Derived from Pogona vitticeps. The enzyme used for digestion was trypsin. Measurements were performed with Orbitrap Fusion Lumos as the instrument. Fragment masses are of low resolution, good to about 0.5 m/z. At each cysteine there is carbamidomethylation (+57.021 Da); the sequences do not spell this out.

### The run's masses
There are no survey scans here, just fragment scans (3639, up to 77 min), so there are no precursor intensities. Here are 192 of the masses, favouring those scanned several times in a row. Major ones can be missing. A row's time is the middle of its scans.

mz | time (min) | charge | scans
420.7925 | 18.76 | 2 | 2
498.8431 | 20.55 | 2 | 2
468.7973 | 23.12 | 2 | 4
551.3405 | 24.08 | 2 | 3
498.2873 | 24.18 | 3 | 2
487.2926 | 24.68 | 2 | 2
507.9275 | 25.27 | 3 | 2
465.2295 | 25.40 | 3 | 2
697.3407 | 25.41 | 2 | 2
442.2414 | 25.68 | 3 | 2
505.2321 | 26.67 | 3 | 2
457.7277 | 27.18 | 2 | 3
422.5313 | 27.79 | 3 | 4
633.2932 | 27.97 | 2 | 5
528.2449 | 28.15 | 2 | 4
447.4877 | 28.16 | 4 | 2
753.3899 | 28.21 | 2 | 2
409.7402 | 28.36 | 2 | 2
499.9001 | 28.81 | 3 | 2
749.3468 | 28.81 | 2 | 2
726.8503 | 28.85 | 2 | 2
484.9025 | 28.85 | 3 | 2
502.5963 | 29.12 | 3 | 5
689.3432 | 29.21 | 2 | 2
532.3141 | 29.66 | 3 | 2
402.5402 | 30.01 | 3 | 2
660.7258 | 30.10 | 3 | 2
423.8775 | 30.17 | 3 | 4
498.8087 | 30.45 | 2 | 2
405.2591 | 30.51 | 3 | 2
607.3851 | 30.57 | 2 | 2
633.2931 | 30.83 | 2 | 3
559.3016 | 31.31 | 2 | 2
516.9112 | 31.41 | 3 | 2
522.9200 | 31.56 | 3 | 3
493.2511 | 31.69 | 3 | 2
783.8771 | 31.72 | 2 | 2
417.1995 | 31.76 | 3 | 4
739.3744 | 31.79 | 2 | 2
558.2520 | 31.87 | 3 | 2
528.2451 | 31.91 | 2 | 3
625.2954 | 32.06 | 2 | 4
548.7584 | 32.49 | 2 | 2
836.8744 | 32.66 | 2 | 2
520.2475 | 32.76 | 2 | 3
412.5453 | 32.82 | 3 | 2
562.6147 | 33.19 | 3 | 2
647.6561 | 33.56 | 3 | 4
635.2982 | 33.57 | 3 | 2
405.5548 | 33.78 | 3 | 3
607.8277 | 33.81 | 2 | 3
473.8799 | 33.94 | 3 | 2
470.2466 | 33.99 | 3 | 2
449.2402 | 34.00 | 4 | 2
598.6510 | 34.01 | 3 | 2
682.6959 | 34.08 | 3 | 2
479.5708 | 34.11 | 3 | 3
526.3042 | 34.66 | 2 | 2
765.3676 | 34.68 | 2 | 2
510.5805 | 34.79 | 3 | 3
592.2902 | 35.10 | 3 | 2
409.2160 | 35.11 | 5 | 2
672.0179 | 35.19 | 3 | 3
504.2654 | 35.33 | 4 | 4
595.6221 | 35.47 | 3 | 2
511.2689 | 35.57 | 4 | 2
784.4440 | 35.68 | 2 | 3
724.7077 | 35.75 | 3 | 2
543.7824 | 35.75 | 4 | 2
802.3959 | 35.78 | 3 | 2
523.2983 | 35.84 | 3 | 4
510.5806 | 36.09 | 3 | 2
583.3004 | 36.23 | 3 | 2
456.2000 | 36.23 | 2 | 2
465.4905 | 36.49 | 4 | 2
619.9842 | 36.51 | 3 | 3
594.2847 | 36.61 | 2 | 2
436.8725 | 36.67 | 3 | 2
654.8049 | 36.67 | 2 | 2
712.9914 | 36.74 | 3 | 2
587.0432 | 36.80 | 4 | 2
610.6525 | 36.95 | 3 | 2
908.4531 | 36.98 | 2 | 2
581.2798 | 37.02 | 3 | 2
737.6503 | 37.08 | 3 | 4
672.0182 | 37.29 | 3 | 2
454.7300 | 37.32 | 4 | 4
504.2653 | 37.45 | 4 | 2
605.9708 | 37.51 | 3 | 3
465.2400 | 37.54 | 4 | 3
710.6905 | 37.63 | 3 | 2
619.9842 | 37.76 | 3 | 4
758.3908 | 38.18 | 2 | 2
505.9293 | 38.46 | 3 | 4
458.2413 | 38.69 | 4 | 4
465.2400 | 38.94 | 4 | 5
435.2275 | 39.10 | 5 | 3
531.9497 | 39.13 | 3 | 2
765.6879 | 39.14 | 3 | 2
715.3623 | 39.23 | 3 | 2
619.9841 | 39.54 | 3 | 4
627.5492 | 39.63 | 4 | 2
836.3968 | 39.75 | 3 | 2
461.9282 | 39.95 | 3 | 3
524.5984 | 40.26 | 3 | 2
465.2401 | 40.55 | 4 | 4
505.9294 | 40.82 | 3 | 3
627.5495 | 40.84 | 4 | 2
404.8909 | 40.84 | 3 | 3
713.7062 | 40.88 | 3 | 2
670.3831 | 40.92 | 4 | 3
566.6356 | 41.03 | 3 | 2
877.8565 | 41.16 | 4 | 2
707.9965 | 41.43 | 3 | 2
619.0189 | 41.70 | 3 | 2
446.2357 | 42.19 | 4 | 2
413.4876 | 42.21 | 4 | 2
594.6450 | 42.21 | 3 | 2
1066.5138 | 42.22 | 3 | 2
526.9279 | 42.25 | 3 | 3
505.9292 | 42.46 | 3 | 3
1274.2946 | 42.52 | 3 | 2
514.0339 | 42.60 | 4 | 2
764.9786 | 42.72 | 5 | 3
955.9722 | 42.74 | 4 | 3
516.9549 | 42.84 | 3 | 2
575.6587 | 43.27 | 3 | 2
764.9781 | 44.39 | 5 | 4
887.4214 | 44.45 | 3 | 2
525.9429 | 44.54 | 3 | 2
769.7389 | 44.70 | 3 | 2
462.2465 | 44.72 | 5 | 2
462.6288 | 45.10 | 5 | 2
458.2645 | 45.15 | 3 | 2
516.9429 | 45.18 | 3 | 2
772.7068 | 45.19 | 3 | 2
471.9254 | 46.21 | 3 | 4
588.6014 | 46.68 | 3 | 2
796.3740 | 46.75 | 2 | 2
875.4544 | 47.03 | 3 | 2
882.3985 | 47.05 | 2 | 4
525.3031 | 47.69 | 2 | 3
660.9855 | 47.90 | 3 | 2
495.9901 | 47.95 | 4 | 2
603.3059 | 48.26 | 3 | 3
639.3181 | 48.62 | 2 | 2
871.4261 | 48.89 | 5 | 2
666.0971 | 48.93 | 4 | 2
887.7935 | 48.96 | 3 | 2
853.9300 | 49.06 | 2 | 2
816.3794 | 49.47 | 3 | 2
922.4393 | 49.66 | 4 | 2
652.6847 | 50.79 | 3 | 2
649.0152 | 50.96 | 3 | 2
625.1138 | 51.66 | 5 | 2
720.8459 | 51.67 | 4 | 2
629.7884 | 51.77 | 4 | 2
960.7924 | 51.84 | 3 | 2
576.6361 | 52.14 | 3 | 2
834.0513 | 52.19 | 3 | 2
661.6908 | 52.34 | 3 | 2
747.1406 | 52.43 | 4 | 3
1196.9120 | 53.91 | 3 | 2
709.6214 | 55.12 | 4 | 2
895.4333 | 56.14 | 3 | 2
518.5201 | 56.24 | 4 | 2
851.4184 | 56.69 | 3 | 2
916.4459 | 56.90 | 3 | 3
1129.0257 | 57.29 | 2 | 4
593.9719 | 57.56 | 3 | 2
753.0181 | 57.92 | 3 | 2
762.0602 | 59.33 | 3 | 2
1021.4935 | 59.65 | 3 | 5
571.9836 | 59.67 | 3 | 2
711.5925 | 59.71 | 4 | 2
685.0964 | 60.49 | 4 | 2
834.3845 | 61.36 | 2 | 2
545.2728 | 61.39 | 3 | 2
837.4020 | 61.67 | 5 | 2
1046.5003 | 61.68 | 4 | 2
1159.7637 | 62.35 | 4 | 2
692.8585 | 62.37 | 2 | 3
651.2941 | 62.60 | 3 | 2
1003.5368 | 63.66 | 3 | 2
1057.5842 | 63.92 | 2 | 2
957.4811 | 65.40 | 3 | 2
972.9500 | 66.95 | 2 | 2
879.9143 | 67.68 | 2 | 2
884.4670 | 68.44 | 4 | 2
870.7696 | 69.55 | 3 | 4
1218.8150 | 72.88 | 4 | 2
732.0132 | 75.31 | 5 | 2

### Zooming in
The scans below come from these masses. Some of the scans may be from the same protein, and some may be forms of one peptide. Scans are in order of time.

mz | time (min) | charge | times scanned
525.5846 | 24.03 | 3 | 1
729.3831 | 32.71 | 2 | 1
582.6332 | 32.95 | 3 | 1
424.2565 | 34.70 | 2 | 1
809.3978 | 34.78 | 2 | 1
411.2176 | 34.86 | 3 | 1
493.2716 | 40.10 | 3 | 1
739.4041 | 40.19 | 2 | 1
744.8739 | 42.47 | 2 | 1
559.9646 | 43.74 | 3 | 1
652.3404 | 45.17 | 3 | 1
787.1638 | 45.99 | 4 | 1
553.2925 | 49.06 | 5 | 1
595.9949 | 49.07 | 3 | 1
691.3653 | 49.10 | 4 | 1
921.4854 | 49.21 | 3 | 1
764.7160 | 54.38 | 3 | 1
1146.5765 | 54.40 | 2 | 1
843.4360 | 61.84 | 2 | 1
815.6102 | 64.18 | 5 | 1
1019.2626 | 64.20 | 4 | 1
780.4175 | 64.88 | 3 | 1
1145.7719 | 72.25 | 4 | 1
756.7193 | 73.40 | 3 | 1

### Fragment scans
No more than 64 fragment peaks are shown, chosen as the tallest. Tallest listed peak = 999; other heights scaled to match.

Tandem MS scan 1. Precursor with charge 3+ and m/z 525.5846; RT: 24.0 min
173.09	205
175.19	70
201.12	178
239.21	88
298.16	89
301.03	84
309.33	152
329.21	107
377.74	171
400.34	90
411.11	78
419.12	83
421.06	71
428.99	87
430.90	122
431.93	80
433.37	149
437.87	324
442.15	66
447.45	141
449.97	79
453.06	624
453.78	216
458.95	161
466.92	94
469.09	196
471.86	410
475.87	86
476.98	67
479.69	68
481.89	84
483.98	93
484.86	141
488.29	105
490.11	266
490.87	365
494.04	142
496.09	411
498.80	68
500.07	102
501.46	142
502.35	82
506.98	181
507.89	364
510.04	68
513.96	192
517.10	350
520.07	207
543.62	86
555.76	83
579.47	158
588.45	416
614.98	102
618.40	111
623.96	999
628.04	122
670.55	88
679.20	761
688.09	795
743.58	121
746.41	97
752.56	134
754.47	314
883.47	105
Fragment matches:
m/z 175.19: y1
m/z 419.12: y3
m/z 490.11: y4
m/z 618.40: y5
m/z 746.41: y6
m/z 437.87: y7 2+
m/z 588.45: y10 2+
m/z 623.96: y11 2+
m/z 688.09: y12 2+
m/z 752.56: y13 2+
m/z 201.12: b2
m/z 329.21: b3
m/z 400.34: b4
m/z 479.69: b9 2+
m/z 543.62: b10 2+
m/z 173.09: a2
Sequence: AEQAEGDKKQAEDR (confidence 99%)
Protein: Tropomyosin beta chain isoform X4 (TPM2, A0ABM5FUX8)

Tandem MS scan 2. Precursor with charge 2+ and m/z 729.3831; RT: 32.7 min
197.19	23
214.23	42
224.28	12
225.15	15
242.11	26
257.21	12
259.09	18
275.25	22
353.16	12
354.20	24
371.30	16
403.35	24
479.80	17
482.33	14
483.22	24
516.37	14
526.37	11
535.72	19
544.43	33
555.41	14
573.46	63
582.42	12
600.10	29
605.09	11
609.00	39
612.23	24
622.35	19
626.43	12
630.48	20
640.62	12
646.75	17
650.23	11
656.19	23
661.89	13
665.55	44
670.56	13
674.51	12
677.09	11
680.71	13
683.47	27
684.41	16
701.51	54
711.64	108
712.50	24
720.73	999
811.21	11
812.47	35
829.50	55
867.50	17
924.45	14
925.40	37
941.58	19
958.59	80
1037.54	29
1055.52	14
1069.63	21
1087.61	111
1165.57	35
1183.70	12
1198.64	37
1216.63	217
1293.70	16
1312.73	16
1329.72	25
Fragment matches:
m/z 275.25: y2
m/z 403.35: y3
m/z 516.37: y4
m/z 573.46: y5
m/z 701.51: y6
m/z 829.50: y7
m/z 958.59: y8
m/z 1087.61: y9
m/z 544.43: y9 2+
m/z 1216.63: y10
m/z 609.00: y10 2+
m/z 1329.72: y11
m/z 665.55: y11 2+
m/z 242.11: b2
m/z 1055.52: b9
m/z 683.47: y6-H2O
m/z 812.47: y7-NH3
m/z 1069.63: y9-H2O
m/z 1198.64: y10-H2O
m/z 354.20: b3-NH3
m/z 483.22: b4-NH3
m/z 612.23: b5-NH3
m/z 925.40: b8-NH3
m/z 1037.54: b9-H2O
m/z 1165.57: b10-H2O
m/z 214.23: a2
m/z 720.73: parent-H2O 2+
Sequence: QLEEEQQGLQKK (confidence 99%)
Protein: Tropomyosin beta chain isoform X4 (TPM2, A0ABM5FUX8)

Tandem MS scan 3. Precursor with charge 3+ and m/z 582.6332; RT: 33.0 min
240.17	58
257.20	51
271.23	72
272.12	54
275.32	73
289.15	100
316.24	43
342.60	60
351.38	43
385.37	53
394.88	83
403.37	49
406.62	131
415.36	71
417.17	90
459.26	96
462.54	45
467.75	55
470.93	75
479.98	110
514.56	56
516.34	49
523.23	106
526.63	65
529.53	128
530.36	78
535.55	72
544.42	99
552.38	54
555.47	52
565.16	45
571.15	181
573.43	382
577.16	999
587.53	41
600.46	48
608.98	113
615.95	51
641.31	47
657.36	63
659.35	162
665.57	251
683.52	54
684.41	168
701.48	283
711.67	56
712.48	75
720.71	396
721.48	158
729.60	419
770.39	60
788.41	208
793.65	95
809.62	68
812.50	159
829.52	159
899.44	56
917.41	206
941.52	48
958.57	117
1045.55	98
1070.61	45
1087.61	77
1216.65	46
Relative to scan 2, this peptide measures about 288.13 Da heavier. Recurring here: scan 2's y6, y7, y8, y9, y9 2+, y10, y10 2+ and y11 2+.
Fragment matches:
m/z 275.32: y2
m/z 403.37: y3
m/z 516.34: y4
m/z 573.43: y5
m/z 701.48: y6
m/z 351.38: y6 2+
m/z 829.52: y7
m/z 415.36: y7 2+
m/z 958.57: y8
m/z 479.98: y8 2+
m/z 1087.61: y9
m/z 544.42: y9 2+
m/z 1216.65: y10
m/z 608.98: y10 2+
m/z 665.57: y11 2+
m/z 729.60: y12 2+
m/z 793.65: y13 2+
m/z 529.53: y13 3+
m/z 289.15: b2
m/z 417.17: b3
m/z 659.35: b5
m/z 788.41: b6
m/z 394.88: b6 2+
m/z 917.41: b7
m/z 459.26: b7 2+
m/z 1045.55: b8
m/z 523.23: b8 2+
m/z 587.53: b9 2+
m/z 615.95: b10 2+
m/z 257.20: y2-H2O
m/z 385.37: y3-H2O
m/z 555.47: y5-H2O
m/z 683.52: y6-H2O
m/z 684.41: y6-NH3
m/z 812.50: y7-NH3
m/z 941.52: y8-NH3
m/z 1070.61: y9-NH3
m/z 720.71: y12-H2O 2+
m/z 271.23: b2-H2O
m/z 641.31: b5-H2O
m/z 770.39: b6-H2O
m/z 899.44: b7-H2O
Sequence: CKQLEEEQQGLQKK (confidence 99%)
Protein: Tropomyosin beta chain isoform X4 (TPM2, A0ABM5FUX8)

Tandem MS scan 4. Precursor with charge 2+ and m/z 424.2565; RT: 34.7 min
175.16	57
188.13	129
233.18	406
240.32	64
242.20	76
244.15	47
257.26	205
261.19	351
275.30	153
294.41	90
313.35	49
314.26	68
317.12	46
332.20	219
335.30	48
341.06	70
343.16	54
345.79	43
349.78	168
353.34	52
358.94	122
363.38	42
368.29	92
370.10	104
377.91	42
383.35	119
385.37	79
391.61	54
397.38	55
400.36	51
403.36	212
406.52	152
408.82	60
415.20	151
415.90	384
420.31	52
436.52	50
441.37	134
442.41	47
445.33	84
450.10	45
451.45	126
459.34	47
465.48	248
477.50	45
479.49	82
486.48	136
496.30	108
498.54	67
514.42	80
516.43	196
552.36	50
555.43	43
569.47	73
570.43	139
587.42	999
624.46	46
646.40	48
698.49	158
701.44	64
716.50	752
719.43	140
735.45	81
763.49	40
Fragment matches:
m/z 275.30: y2
m/z 403.36: y3
m/z 516.43: y4
m/z 587.42: y5
m/z 294.41: y5 2+
m/z 716.50: y6
m/z 358.94: y6 2+
m/z 261.19: b2
m/z 332.20: b3
m/z 445.33: b4
m/z 701.44: b6
m/z 257.26: y2-H2O
m/z 385.37: y3-H2O
m/z 569.47: y5-H2O
m/z 570.43: y5-NH3
m/z 698.49: y6-H2O
m/z 314.26: b3-H2O
m/z 555.43: b5-H2O
m/z 233.18: a2
m/z 415.20: parent-H2O 2+
Sequence: MEAIKKK (confidence 99%)
Protein: Tropomyosin beta chain isoform X4 (TPM2, A0ABM5FUX8)

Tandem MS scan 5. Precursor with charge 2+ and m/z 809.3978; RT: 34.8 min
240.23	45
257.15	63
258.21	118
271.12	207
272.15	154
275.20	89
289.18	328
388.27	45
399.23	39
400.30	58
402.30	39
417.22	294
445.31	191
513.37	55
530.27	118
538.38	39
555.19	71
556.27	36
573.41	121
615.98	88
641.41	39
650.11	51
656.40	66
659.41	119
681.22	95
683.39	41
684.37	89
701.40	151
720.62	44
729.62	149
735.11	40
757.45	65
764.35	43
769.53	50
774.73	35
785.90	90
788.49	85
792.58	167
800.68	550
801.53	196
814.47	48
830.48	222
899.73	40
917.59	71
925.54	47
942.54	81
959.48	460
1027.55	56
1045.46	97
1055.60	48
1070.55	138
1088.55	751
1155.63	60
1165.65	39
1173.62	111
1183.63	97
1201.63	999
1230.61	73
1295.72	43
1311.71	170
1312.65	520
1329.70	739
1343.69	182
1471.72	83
Against scan 3, this peptide measures about 128.10 Da lighter. Recurring here: scan 3's b2, b3, b5, b6, b7, b8 and b10 2+. Moved by the same mass: scan 3's y3 to 275.20 (y2 here), y4 to 388.27 (y3 here), y5 to 445.31 (y4 here), y6 to 573.41 (y5 here), y7 to 701.40 (y6 here).
Fragment matches:
m/z 275.20: y2
m/z 388.27: y3
m/z 445.31: y4
m/z 573.41: y5
m/z 701.40: y6
m/z 830.48: y7
m/z 959.48: y8
m/z 1088.55: y9
m/z 1201.63: y10
m/z 1329.70: y11
m/z 729.62: y12 2+
m/z 289.18: b2
m/z 417.22: b3
m/z 530.27: b4
m/z 659.41: b5
m/z 788.49: b6
m/z 917.59: b7
m/z 1045.46: b8
m/z 1173.62: b9
m/z 1230.61: b10
m/z 615.98: b10 2+
m/z 1343.69: b11
m/z 1471.72: b12
m/z 257.15: y2-H2O
m/z 258.21: y2-NH3
m/z 683.39: y6-H2O
m/z 684.37: y6-NH3
m/z 942.54: y8-NH3
m/z 1070.55: y9-H2O
m/z 1183.63: y10-H2O
m/z 1311.71: y11-H2O
m/z 1312.65: y11-NH3
m/z 656.40: y11-H2O 2+
m/z 271.12: b2-H2O
m/z 399.23: b3-H2O
m/z 400.30: b3-NH3
m/z 513.37: b4-NH3
m/z 641.41: b5-H2O
m/z 1027.55: b8-H2O
m/z 1155.63: b9-H2O
m/z 800.68: parent-H2O 2+
Sequence: CKQLEEEQQGLQK (confidence 99%)
Protein: Tropomyosin beta chain isoform X4 (TPM2, A0ABM5FUX8)

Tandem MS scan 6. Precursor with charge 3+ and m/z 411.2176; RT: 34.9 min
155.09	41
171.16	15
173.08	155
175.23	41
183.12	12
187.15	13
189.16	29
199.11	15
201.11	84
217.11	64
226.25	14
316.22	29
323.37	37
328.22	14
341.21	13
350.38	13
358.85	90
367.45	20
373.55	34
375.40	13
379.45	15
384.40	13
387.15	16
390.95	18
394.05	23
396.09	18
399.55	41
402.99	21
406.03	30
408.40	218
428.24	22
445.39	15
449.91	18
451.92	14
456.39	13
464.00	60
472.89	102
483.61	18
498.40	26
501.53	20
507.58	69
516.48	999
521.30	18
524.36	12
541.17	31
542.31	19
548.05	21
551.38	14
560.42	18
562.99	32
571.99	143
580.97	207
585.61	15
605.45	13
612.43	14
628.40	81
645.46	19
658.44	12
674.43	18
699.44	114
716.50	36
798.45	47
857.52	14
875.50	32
Fragment matches:
m/z 175.23: y1
m/z 323.37: y5 2+
m/z 716.50: y6
m/z 358.85: y6 2+
m/z 408.40: y7 2+
m/z 472.89: y8 2+
m/z 516.48: y9 2+
m/z 580.97: y10 2+
m/z 201.11: b2
m/z 428.24: y3-NH3
m/z 628.40: y5-NH3
m/z 699.44: y6-NH3
m/z 464.00: y8-H2O 2+
m/z 571.99: y10-H2O 2+
m/z 173.08: a2
Sequence: AESEVASLNRR (confidence 99%)
Protein: Tropomyosin beta chain isoform X4 (TPM2, A0ABM5FUX8)

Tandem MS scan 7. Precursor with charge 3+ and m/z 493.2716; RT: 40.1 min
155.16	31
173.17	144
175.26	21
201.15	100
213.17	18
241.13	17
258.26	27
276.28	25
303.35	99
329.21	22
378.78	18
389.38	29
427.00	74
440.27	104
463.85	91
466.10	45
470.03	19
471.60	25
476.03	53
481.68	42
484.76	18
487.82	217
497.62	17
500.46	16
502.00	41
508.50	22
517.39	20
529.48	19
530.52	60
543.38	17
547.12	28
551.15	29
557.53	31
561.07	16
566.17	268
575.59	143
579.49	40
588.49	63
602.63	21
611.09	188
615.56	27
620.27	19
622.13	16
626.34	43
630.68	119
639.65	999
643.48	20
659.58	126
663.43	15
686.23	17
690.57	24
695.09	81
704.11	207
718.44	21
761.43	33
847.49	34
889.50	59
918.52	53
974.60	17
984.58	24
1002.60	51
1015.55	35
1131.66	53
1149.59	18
Fragment matches:
m/z 276.28: y2
m/z 389.38: y3
m/z 517.39: y4
m/z 588.49: y5
m/z 466.10: y8 2+
m/z 530.52: y9 2+
m/z 566.17: y10 2+
m/z 639.65: y11 2+
m/z 704.11: y12 2+
m/z 201.15: b2
m/z 258.26: y2-H2O
m/z 630.68: y11-H2O 2+
m/z 695.09: y12-H2O 2+
m/z 463.85: y12-H2O 3+
m/z 173.17: a2
Sequence: AEFAERSVAKLEK (confidence 99%)
Protein: Tropomyosin beta chain isoform X4 (TPM2, A0ABM5FUX8)

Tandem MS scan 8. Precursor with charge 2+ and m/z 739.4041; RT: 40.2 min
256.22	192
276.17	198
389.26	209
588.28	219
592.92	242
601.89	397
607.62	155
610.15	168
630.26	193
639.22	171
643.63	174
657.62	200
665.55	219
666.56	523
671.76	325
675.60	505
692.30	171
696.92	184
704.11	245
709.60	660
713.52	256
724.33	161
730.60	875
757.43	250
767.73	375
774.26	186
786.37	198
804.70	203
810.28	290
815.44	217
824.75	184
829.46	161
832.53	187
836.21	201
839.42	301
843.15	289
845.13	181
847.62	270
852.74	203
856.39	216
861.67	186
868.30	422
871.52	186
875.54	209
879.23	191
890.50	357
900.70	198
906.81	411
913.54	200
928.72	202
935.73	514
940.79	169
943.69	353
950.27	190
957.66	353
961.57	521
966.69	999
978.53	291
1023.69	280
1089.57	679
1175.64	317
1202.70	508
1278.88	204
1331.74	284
The same neutral mass as scan 7, at another charge and at about the same time. The peaks in common include scan 7's y2, y3, y5 and y12 2+.
Fragment matches:
m/z 276.17: y2
m/z 389.26: y3
m/z 588.28: y5
m/z 704.11: y12 2+
m/z 890.50: b8
m/z 961.57: b9
m/z 1089.57: b10
m/z 1202.70: b11
m/z 601.89: b11 2+
m/z 1331.74: b12
m/z 666.56: b12 2+
m/z 757.43: y7-NH3
m/z 913.54: y8-NH3
m/z 730.60: parent-H2O 2+
Sequence: AEFAERSVAKLEK (confidence 99%)
Protein: Tropomyosin beta chain isoform X4 (TPM2, A0ABM5FUX8)

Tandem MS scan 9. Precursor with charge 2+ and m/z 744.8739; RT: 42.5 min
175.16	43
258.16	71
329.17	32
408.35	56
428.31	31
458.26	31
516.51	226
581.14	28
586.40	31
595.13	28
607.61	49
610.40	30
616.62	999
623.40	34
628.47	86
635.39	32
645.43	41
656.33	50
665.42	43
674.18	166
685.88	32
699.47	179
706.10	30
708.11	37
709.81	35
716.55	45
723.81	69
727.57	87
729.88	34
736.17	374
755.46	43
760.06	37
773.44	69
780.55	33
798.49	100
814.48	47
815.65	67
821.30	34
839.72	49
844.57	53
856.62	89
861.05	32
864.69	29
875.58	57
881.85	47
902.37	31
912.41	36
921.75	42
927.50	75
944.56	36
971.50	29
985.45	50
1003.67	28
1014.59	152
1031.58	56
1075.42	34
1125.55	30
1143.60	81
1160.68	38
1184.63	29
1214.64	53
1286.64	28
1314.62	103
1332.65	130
Compared with scan 6, this peptide measures about 257.10 Da heavier. The peaks in common include that scan's y1, y6, y7 2+ and y9 2+. Shifted by that mass: that scan's b2 to 458.26 (b5 here).
Fragment matches:
m/z 175.16: y1
m/z 645.43: y5
m/z 716.55: y6
m/z 815.65: y7
m/z 408.35: y7 2+
m/z 944.56: y8
m/z 1031.58: y9
m/z 516.51: y9 2+
m/z 1160.68: y10
m/z 616.62: y11 2+
m/z 258.16: b3
m/z 329.17: b4
m/z 458.26: b5
m/z 773.44: b8
m/z 844.57: b9
m/z 1314.62: b13
m/z 428.31: y3-NH3
m/z 628.47: y5-NH3
m/z 699.47: y6-NH3
m/z 798.49: y7-NH3
m/z 927.50: y8-NH3
m/z 1014.59: y9-NH3
m/z 1143.60: y10-NH3
m/z 1214.64: y11-NH3
m/z 656.33: b7-H2O
m/z 755.46: b8-H2O
m/z 1286.64: a13
m/z 674.18: b7 or y12 2+
m/z 736.17: parent-H2O 2+
Sequence: AADAESEVASLNRR (confidence 99%)
Protein: Tropomyosin beta chain isoform X4 (TPM2, A0ABM5FUX8)

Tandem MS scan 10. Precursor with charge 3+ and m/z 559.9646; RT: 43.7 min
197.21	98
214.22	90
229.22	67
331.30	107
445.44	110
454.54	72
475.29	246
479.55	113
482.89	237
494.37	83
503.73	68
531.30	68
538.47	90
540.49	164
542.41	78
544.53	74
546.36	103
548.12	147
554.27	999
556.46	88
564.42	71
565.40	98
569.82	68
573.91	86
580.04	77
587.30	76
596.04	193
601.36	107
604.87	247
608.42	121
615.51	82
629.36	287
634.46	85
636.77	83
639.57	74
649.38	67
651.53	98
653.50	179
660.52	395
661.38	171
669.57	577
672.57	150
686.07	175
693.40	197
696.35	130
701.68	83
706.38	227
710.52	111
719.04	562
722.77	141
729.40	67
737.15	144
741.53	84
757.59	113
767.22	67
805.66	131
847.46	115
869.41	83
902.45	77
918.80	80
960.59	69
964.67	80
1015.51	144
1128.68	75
Fragment matches:
m/z 454.54: y8 2+
m/z 964.67: y9
m/z 482.89: y9 2+
m/z 540.49: y10 2+
m/z 604.87: y11 2+
m/z 669.57: y12 2+
m/z 719.04: y13 2+
m/z 542.41: y5-H2O
m/z 531.30: y10-H2O 2+
m/z 660.52: y12-H2O 2+
m/z 696.35: b6-H2O
m/z 494.37: b9-H2O 2+
m/z 608.42: b11-H2O 2+
m/z 693.40: b13-H2O 2+
m/z 757.59: b14-H2O 2+
m/z 214.22: a2
m/z 445.44: y4 or y8-H2O 2+
m/z 554.27: parent-H2O 3+
Sequence: QIVEEDGPHLDLGKK (confidence 99%)
Protein: Myozenin-3 (MYOZ3, A0A6J0UYA4)

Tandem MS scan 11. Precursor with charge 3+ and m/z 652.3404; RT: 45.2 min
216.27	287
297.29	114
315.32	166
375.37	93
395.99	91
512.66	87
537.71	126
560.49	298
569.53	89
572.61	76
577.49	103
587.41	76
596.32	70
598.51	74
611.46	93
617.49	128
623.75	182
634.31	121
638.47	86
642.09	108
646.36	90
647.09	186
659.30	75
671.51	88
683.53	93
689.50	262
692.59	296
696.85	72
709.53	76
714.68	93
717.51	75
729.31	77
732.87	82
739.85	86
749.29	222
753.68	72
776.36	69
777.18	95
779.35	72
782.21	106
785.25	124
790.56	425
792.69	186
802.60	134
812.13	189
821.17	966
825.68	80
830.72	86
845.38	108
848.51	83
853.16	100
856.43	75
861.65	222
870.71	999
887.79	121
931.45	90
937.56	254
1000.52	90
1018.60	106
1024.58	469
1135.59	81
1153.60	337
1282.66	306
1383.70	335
Fragment matches:
m/z 375.37: y3
m/z 560.49: y5
m/z 689.50: y6
m/z 790.56: y7
m/z 395.99: y7 2+
m/z 937.56: y8
m/z 1024.58: y9
m/z 1153.60: y10
m/z 577.49: y10 2+
m/z 1282.66: y11
m/z 642.09: y11 2+
m/z 1383.70: y12
m/z 692.59: y12 2+
m/z 749.29: y13 2+
m/z 792.69: y14 2+
m/z 821.17: y15 2+
m/z 870.71: y16 2+
m/z 623.75: y17 3+
m/z 216.27: b2
m/z 315.32: b3
m/z 572.61: b6
m/z 802.60: b8
m/z 931.45: b9
m/z 1018.60: b10
m/z 634.31: b12 2+
m/z 671.51: y6-H2O
m/z 683.53: y12-H2O 2+
m/z 812.13: y15-H2O 2+
m/z 861.65: y16-H2O 2+
m/z 297.29: b3-H2O
m/z 1000.52: b10-H2O
m/z 782.21: b15-H2O 2+
Sequence: SKVGSLTEESFTEGKISR (confidence 99%)
Protein: PDZ domain-containing protein GIPC2 (GIPC2, A0ABM5G8F5)

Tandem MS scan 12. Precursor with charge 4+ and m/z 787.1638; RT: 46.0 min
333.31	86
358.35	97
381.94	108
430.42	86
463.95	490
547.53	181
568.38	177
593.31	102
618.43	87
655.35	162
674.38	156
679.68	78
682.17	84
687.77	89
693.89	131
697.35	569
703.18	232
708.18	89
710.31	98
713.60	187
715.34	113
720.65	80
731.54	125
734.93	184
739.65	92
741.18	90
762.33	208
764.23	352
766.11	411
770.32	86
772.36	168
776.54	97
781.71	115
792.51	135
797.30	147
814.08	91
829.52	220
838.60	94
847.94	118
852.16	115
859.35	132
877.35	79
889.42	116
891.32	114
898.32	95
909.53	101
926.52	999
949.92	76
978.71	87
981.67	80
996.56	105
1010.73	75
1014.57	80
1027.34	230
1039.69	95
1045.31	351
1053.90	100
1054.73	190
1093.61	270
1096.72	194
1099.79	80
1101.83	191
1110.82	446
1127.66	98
Fragment matches:
m/z 618.43: y6
m/z 715.34: y7
m/z 358.35: y7 2+
m/z 772.36: y8
m/z 829.52: y9
m/z 926.52: y10
m/z 463.95: y10 2+
m/z 1039.69: y11
m/z 720.65: y16 2+
m/z 978.71: y21 2+
m/z 1027.34: y22 2+
m/z 568.38: b5
m/z 762.33: b7
m/z 381.94: b7 2+
m/z 859.35: b8
m/z 430.42: b8 2+
m/z 1093.61: b10
m/z 547.53: b10 2+
m/z 1010.73: b20 2+
m/z 1110.82: b22 2+
m/z 1045.31: b21-H2O 2+
m/z 333.31: y3 or b6 2+
m/z 697.35: y7-H2O or b21-H2O 3+
Sequence: NRPTVPPPPHPPAPHLAGEGSLPGGPPSTASR (confidence 99%)
Protein: Rho GTPase-activating protein 17 isoform X1 (ARHGAP17, A0ABM5F028)

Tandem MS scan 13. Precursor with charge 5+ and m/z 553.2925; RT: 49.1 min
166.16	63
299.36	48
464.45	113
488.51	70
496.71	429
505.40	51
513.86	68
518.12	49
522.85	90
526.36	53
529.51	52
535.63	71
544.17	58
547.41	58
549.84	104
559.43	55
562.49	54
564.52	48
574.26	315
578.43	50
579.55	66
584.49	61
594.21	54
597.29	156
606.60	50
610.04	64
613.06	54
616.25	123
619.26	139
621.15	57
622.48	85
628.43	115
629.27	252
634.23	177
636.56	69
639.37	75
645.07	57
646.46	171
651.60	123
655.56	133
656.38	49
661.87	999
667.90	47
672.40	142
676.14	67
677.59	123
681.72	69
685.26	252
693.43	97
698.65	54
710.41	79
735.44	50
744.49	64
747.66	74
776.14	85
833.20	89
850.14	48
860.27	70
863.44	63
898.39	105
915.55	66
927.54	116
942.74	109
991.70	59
Fragment matches:
m/z 564.52: y4
m/z 693.43: y5
m/z 927.54: y7
m/z 464.45: y7 2+
m/z 747.66: y12 2+
m/z 776.14: y13 2+
m/z 833.20: y14 2+
m/z 629.27: y16 3+
m/z 991.70: y17 2+
m/z 597.29: b6
m/z 710.41: b7
Sequence: ALNPNSIAPGYNGPLKEVPHEKFNR (confidence 99%)
Protein: Myozenin-3 (MYOZ3, A0A6J0UYA4)

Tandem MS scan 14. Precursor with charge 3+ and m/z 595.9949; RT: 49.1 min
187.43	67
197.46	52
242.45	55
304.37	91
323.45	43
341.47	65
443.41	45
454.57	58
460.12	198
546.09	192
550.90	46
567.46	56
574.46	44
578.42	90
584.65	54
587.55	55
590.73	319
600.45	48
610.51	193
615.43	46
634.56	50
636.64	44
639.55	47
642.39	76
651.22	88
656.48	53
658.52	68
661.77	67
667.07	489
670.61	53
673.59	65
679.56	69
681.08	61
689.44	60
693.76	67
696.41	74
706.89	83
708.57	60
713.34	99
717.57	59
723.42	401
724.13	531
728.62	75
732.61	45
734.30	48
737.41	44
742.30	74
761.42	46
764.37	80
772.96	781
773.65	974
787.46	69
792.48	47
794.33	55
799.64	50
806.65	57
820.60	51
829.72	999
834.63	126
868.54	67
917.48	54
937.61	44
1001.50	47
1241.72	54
Fragment matches:
m/z 304.37: y2
m/z 460.12: y7 2+
m/z 546.09: y9 2+
m/z 610.51: y10 2+
m/z 667.07: y11 2+
m/z 723.42: y12 2+
m/z 772.96: y13 2+
m/z 829.72: y14 2+
m/z 567.46: b5
m/z 696.41: b6
m/z 868.54: b8
m/z 806.65: b14 2+
m/z 787.46: y6-H2O
m/z 764.37: y13-NH3 2+ or y13-H2O 2+
Sequence: KLVILEGDLERSEER (confidence 99%)
Protein: Tropomyosin beta chain isoform X4 (TPM2, A0ABM5FUX8)

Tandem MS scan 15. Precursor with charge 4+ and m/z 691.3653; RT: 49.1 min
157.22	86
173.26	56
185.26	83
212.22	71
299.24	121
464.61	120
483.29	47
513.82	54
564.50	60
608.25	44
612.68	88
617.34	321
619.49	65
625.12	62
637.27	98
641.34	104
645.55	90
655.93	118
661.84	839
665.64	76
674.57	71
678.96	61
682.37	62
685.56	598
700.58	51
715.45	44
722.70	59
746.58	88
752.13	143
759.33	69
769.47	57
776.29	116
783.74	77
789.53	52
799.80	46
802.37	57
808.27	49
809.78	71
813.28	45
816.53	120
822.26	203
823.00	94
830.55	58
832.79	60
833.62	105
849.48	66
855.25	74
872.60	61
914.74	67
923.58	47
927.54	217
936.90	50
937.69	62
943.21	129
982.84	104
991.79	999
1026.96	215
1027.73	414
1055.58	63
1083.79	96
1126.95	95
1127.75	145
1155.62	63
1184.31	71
Same neutral mass as scan 13, at another charge and at about the same time. Recurring here: scan 13's y4, y7, y7 2+, y13 2+ and y17 2+.
Fragment matches:
m/z 564.50: y4
m/z 830.55: y6
m/z 927.54: y7
m/z 464.61: y7 2+
m/z 513.82: y8 2+
m/z 1155.62: y9
m/z 776.29: y13 2+
m/z 914.74: y15 2+
m/z 943.21: y16 2+
m/z 991.79: y17 2+
m/z 661.84: y17 3+
m/z 1083.79: y19 2+
m/z 1126.95: y20 2+
m/z 752.13: y20 3+
m/z 1184.31: y21 2+
m/z 822.26: y22 3+
m/z 185.26: b2
m/z 299.24: b3
m/z 982.84: y17-H2O 2+
m/z 157.22: a2 or y1-H2O
Sequence: ALNPNSIAPGYNGPLKEVPHEKFNR (confidence 99%)
Protein: Myozenin-3 (MYOZ3, A0A6J0UYA4)

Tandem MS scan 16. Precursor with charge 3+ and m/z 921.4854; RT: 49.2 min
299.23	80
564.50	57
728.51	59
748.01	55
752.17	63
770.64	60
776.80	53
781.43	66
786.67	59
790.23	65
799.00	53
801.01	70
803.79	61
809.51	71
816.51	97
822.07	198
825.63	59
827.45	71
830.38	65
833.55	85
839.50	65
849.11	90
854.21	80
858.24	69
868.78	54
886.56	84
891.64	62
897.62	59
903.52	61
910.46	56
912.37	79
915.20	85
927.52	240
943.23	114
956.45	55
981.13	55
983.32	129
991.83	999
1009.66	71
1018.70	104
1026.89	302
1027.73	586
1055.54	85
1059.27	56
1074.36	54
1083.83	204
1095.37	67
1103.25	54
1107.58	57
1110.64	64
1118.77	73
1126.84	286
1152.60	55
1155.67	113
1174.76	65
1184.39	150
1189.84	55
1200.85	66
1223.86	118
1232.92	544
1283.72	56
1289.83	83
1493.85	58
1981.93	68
Same neutral mass as scan 15, in a different charge state and at about the same time. Shared peaks include that scan's y4, y6, y7, y9, y16 2+, y17 2+, y19 2+ and y21 2+.
Fragment matches:
m/z 564.50: y4
m/z 830.38: y6
m/z 927.52: y7
m/z 1155.67: y9
m/z 1283.72: y10
m/z 1493.85: y12
m/z 943.23: y16 2+
m/z 1981.93: y17
m/z 991.83: y17 2+
m/z 1083.83: y19 2+
m/z 1184.39: y21 2+
m/z 1232.92: y22 2+
m/z 1289.83: y23 2+
m/z 299.23: b3
m/z 781.43: b8
m/z 910.46: y7-NH3
m/z 1009.66: y8-NH3
m/z 1223.86: y22-H2O 2+
m/z 854.21: y23-H2O 3+
m/z 816.51: y22-H2O 3+ or y22-NH3 3+
Sequence: ALNPNSIAPGYNGPLKEVPHEKFNR (confidence 99%)
Protein: Myozenin-3 (MYOZ3, A0A6J0UYA4)

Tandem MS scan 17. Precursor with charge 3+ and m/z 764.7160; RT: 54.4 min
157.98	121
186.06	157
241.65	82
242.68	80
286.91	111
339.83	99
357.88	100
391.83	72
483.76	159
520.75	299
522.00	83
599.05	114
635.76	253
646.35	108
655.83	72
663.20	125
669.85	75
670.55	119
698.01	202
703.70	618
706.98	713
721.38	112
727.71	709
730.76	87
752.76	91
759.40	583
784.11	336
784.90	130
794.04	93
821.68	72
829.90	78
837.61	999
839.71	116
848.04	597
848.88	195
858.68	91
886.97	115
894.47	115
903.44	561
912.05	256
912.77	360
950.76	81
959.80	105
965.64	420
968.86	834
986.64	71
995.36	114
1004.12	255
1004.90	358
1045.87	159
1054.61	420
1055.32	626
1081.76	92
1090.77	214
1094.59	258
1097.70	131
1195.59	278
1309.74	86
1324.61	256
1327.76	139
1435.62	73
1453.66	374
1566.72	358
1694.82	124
Fragment matches:
m/z 837.61: y7
m/z 965.64: y8
m/z 1094.59: y9
m/z 1195.59: y10
m/z 1324.61: y11
m/z 663.20: y11 2+
m/z 1453.66: y12
m/z 727.71: y12 2+
m/z 1566.72: y13
m/z 784.11: y13 2+
m/z 1694.82: y14
m/z 848.04: y14 2+
m/z 912.05: y15 2+
m/z 646.35: y16 3+
m/z 1004.12: y17 2+
m/z 669.85: y17 3+
m/z 1054.61: y18 2+
m/z 703.70: y18 3+
m/z 839.71: b8
m/z 1097.70: b10
m/z 1327.76: b12
m/z 794.04: b14 2+
m/z 829.90: b15 2+
m/z 886.97: b16 2+
m/z 706.98: b19 3+
m/z 1435.62: y12-H2O
m/z 959.80: y16-H2O 2+
m/z 821.68: b8-H2O
m/z 950.76: b9-H2O
m/z 1309.74: b12-H2O
m/z 968.86: y16 2+ or b9
m/z 995.36: b18 2+ or y17-H2O 2+
Sequence: LATALQKLEETEKMADESER (confidence 99%)
Protein: Tropomyosin beta chain isoform X4 (TPM2, A0ABM5FUX8)

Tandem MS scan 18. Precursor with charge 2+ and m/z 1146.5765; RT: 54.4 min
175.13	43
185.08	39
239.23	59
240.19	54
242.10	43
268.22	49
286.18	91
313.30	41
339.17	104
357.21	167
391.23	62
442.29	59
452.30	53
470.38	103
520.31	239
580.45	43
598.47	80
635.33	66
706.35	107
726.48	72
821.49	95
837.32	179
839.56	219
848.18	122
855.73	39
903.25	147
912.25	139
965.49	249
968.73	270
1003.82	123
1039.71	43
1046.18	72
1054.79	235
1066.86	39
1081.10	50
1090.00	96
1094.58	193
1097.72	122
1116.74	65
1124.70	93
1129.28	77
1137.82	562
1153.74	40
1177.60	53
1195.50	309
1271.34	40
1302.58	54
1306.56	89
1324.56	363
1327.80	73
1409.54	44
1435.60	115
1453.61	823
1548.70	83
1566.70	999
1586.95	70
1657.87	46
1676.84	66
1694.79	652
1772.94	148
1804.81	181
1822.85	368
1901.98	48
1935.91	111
Same neutral mass as scan 17, at another charge and at about the same time. The peaks in common include scan 17's y11, y12, y13, y14, y14 2+, y15 2+, y17 2+ and y18 2+.
Fragment matches:
m/z 175.13: y1
m/z 391.23: y3
m/z 520.31: y4
m/z 635.33: y5
m/z 706.35: y6
m/z 837.32: y7
m/z 965.49: y8
m/z 1094.58: y9
m/z 1195.50: y10
m/z 1324.56: y11
m/z 1453.61: y12
m/z 1566.70: y13
m/z 1694.79: y14
m/z 848.18: y14 2+
m/z 1822.85: y15
m/z 912.25: y15 2+
m/z 1935.91: y16
m/z 1003.82: y17 2+
m/z 1054.79: y18 2+
m/z 1090.00: y19 2+
m/z 185.08: b2
m/z 286.18: b3
m/z 357.21: b4
m/z 470.38: b5
m/z 726.48: b7
m/z 839.56: b8
m/z 1097.72: b10
m/z 1327.80: b12
m/z 1586.95: b14
m/z 1657.87: b15
m/z 1772.94: b16
m/z 1901.98: b17
m/z 1177.60: y10-H2O
m/z 1306.56: y11-H2O
m/z 1435.60: y12-H2O
m/z 1548.70: y13-H2O
m/z 1676.84: y14-H2O
m/z 1804.81: y15-H2O
m/z 1081.10: y19-H2O 2+
m/z 268.22: b3-H2O
m/z 339.17: b4-H2O
m/z 452.30: b5-H2O
m/z 580.45: b6-H2O
m/z 821.49: b8-H2O
m/z 442.29: a5
m/z 968.73: b9 or y16 2+
m/z 1137.82: parent-H2O 2+
Sequence: LATALQKLEETEKMADESER (confidence 99%)
Protein: Tropomyosin beta chain isoform X4 (TPM2, A0ABM5FUX8)

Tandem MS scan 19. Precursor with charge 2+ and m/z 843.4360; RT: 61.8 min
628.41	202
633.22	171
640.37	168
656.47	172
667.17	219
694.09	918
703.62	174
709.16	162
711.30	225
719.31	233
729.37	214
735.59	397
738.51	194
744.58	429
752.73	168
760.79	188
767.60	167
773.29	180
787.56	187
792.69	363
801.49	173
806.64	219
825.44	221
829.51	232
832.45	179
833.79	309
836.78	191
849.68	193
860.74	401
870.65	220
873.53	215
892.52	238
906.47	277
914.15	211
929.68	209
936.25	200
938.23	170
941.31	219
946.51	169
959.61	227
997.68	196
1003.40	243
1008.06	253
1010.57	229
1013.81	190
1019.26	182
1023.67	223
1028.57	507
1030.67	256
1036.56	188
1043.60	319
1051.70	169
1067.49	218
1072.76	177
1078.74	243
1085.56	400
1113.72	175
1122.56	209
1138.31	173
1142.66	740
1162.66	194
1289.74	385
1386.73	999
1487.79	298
Fragment matches:
m/z 719.31: y6
m/z 832.45: y7
m/z 1028.57: y9
m/z 1085.56: y10
m/z 1142.66: y11
m/z 1289.74: y12
m/z 1386.73: y13
m/z 694.09: y13 2+
m/z 1487.79: y14
m/z 744.58: y14 2+
m/z 1010.57: y9-H2O
m/z 640.37: b7-H2O
Sequence: TPTPFGGPVLNDAFPR (confidence 99%)
Protein: Myozenin-3 (MYOZ3, A0A6J0UYA4)

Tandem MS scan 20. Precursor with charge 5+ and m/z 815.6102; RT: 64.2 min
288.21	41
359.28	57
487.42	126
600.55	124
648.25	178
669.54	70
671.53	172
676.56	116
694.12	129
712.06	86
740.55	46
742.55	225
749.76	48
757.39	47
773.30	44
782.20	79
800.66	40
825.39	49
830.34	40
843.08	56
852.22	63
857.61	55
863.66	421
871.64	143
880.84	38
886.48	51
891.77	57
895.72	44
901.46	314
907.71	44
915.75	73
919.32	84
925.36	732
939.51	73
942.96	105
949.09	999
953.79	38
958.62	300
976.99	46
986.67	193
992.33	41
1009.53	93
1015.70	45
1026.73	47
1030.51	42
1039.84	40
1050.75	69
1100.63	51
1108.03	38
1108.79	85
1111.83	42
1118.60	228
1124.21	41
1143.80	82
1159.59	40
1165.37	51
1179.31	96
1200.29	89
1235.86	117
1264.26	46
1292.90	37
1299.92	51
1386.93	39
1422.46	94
Fragment matches:
m/z 288.21: y2
m/z 359.28: y3
m/z 600.55: y5
m/z 671.53: y6
m/z 742.55: y7
m/z 871.64: y8
m/z 958.62: y9
m/z 1118.60: y10
m/z 843.08: b15 2+
m/z 907.71: b16 2+
m/z 1026.73: b18 2+
m/z 863.66: b24 3+
m/z 901.46: b25 3+
m/z 1386.93: b26 2+
m/z 1422.46: b27 2+
m/z 1100.63: y10-H2O
m/z 487.42: y4 or b4
Sequence: NMKLADDVDLERVANETHGHVGADLAALCSEAALQAIR (confidence 99%)
Protein: vesicle-fusing ATPase (LOC110082643, A0ABM5FM00)

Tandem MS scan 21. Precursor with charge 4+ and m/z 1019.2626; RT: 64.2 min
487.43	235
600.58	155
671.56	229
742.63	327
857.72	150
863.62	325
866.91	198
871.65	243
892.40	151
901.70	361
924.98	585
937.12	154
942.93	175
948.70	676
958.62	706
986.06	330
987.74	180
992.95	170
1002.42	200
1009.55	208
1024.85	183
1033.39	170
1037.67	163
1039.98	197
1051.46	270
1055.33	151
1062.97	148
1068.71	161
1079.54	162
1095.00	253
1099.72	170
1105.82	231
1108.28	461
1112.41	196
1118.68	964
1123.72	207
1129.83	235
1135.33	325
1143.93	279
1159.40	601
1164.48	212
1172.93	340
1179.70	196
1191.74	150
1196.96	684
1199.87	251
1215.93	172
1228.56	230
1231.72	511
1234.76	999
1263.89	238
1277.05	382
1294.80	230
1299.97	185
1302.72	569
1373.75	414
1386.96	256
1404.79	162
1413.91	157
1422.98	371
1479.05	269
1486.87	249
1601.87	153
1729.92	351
Same neutral mass as scan 20, in a different charge state and at about the same time. The peaks in common include scan 20's b24 3+, b26 2+, y5, y6, y7, y8, y9 and y10.
Fragment matches:
m/z 600.58: y5
m/z 671.56: y6
m/z 742.63: y7
m/z 871.65: y8
m/z 958.62: y9
m/z 1118.68: y10
m/z 1231.72: y11
m/z 1302.72: y12
m/z 1373.75: y13
m/z 1486.87: y14
m/z 1601.87: y15
m/z 1729.92: y17
m/z 892.40: y26 3+
m/z 1234.76: y35 3+
m/z 1277.05: y36 3+
m/z 1002.42: b9
m/z 1055.33: b19 2+
m/z 1123.72: b20 2+
m/z 1294.80: b24 2+
m/z 863.62: b24 3+
m/z 1386.96: b26 2+
m/z 924.98: b26 3+
m/z 948.70: b27 3+
m/z 1479.05: b28 2+
m/z 1068.71: b30 3+
m/z 487.43: y4 or b4
m/z 1172.93: b21 2+ or y33 3+
m/z 1196.96: y34 3+ or b34 3+
Sequence: NMKLADDVDLERVANETHGHVGADLAALCSEAALQAIR (confidence 99%)
Protein: vesicle-fusing ATPase (LOC110082643, A0ABM5FM00)

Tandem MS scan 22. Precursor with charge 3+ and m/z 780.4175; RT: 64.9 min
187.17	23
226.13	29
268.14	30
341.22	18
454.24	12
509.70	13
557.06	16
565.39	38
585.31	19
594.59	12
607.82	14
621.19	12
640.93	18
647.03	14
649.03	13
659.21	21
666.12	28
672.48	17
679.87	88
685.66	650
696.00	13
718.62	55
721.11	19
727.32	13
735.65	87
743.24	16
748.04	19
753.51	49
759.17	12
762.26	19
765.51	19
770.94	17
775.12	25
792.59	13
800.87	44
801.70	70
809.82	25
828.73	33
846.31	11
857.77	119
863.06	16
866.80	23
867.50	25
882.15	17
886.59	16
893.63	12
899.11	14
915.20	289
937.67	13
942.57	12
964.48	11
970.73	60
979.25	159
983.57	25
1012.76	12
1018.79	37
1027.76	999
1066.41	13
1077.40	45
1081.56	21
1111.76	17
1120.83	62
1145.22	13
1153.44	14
Fragment matches:
m/z 735.65: y13 2+
m/z 800.87: y14 2+
m/z 857.77: y15 2+
m/z 915.20: y16 2+
m/z 979.25: y17 2+
m/z 1027.76: y18 2+
m/z 1077.40: y19 2+
m/z 718.62: y19 3+
m/z 1120.83: y20 2+
m/z 187.17: b2
m/z 268.14: b3-H2O
m/z 1081.56: b10-NH3
m/z 685.66: y18 3+ or y12 2+
Sequence: VSVPQDLMVEELSLPINRGSR (confidence 99%)
Protein: Myozenin-3 (MYOZ3, A0A6J0UYA4)

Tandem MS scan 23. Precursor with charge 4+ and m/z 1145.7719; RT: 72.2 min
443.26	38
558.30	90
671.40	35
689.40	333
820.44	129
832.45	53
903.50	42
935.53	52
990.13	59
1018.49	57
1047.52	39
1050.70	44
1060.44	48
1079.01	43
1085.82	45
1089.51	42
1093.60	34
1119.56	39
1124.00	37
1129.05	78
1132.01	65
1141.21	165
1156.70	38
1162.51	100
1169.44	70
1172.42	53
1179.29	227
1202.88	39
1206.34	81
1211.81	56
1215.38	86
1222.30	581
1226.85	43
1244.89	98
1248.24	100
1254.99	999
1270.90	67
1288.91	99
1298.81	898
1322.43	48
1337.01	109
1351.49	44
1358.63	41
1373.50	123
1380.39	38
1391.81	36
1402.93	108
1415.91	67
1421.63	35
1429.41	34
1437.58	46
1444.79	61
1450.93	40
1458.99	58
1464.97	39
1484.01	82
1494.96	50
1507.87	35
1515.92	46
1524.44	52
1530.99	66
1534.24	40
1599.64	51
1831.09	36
Fragment matches:
m/z 689.40: y6
m/z 820.44: y7
m/z 1047.52: y9
m/z 1337.01: y23 2+
m/z 1402.93: y24 2+
m/z 903.50: b8
m/z 1018.49: b9
m/z 1089.51: b10
m/z 1421.63: b13
m/z 1298.81: b23 2+
m/z 1373.50: b36 3+
m/z 671.40: y6-H2O
m/z 1124.00: b20-H2O 2+
m/z 1484.01: b26 2+ or b39 3+
Sequence: FEMGDDHADAMNSLELMSNRPSFNRTPLGWIQVMPESEDL (confidence 98%)
Protein: Myozenin-3 (MYOZ3, A0A6J0UYA4)

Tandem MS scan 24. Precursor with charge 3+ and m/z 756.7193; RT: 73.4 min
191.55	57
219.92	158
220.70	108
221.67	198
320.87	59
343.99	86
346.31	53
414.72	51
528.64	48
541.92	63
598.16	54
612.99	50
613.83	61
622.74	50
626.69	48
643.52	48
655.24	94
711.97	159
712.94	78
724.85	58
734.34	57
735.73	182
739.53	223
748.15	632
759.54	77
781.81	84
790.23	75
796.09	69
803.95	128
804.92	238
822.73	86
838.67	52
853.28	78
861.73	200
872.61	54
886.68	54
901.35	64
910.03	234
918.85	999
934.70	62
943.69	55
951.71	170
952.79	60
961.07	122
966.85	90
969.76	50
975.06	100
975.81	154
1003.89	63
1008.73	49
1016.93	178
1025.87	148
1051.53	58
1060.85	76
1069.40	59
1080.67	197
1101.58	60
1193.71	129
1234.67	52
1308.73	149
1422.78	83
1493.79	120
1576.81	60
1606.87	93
Fragment matches:
m/z 951.71: b8
m/z 1080.67: b9
m/z 1193.71: b10
m/z 1308.73: b11
m/z 655.24: b11 2+
m/z 1422.78: b12
m/z 711.97: b12 2+
m/z 1493.79: b13
m/z 1606.87: b14
m/z 803.95: b14 2+
m/z 918.85: b16 2+
m/z 975.06: b17 2+
m/z 1025.87: b18 2+
m/z 1016.93: b18-H2O 2+ or b18-NH3 2+
m/z 952.79: b8 13C
Sequence: MKYKAISEELDNALNDITSL (confidence 99%)
Protein: Tropomyosin beta chain isoform X4 (TPM2, A0ABM5FUX8)

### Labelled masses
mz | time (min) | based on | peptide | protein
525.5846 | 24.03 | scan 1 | AEQAEGDKKQAEDR | TPM2
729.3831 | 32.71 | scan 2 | QLEEEQQGLQKK | TPM2
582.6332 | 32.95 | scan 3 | CKQLEEEQQGLQKK | TPM2
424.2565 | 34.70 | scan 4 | MEAIKKK | TPM2
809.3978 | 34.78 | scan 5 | CKQLEEEQQGLQK | TPM2
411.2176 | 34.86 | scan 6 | AESEVASLNRR | TPM2
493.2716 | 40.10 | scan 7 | AEFAERSVAKLEK | TPM2
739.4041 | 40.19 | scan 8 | AEFAERSVAKLEK | TPM2
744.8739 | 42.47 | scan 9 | AADAESEVASLNRR | TPM2
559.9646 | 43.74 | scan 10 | QIVEEDGPHLDLGKK | MYOZ3
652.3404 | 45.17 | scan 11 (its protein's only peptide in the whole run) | SKVGSLTEESFTEGKISR | GIPC2 (rests on one peptide)
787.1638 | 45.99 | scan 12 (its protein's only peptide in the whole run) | NRPTVPPPPHPPAPHLAGEGSLPGGPPSTASR | ARHGAP17 (rests on one peptide)
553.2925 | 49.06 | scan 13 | ALNPNSIAPGYNGPLKEVPHEKFNR | MYOZ3
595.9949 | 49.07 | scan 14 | KLVILEGDLERSEER | TPM2
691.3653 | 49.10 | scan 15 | ALNPNSIAPGYNGPLKEVPHEKFNR | MYOZ3
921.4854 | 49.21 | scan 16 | ALNPNSIAPGYNGPLKEVPHEKFNR | MYOZ3
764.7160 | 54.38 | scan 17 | LATALQKLEETEKMADESER | TPM2
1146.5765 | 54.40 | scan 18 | LATALQKLEETEKMADESER | TPM2
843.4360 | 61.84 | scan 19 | TPTPFGGPVLNDAFPR | MYOZ3
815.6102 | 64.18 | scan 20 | NMKLADDVDLERVANETHGHVGADLAALCSEAALQAIR | vesicle-fusing ATPase (A0ABM5FM00)
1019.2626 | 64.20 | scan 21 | NMKLADDVDLERVANETHGHVGADLAALCSEAALQAIR | vesicle-fusing ATPase (A0ABM5FM00)
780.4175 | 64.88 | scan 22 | VSVPQDLMVEELSLPINRGSR | MYOZ3
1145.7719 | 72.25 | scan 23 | FEMGDDHADAMNSLELMSNRPSFNRTPLGWIQVMPESEDL | MYOZ3
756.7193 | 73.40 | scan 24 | MKYKAISEELDNALNDITSL | TPM2

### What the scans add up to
- Scans 1, 2, 3, 4, 5, 6, 7, 8, 9, 14, 17, 18 and 24: 11 peptides of Tropomyosin beta chain isoform X4 (TPM2, A0ABM5FUX8). These scans cover residues 1-7, 22-49, 78-91, 106-125, 168-182, 239-251 and 265-284 of its 284 residues.
- Scans 10, 13, 15, 16, 19, 22 and 23: 5 peptides of Myozenin-3 (MYOZ3, A0A6J0UYA4). These scans cover residues 23-58, 147-171 and 217-272 of its 272 residues.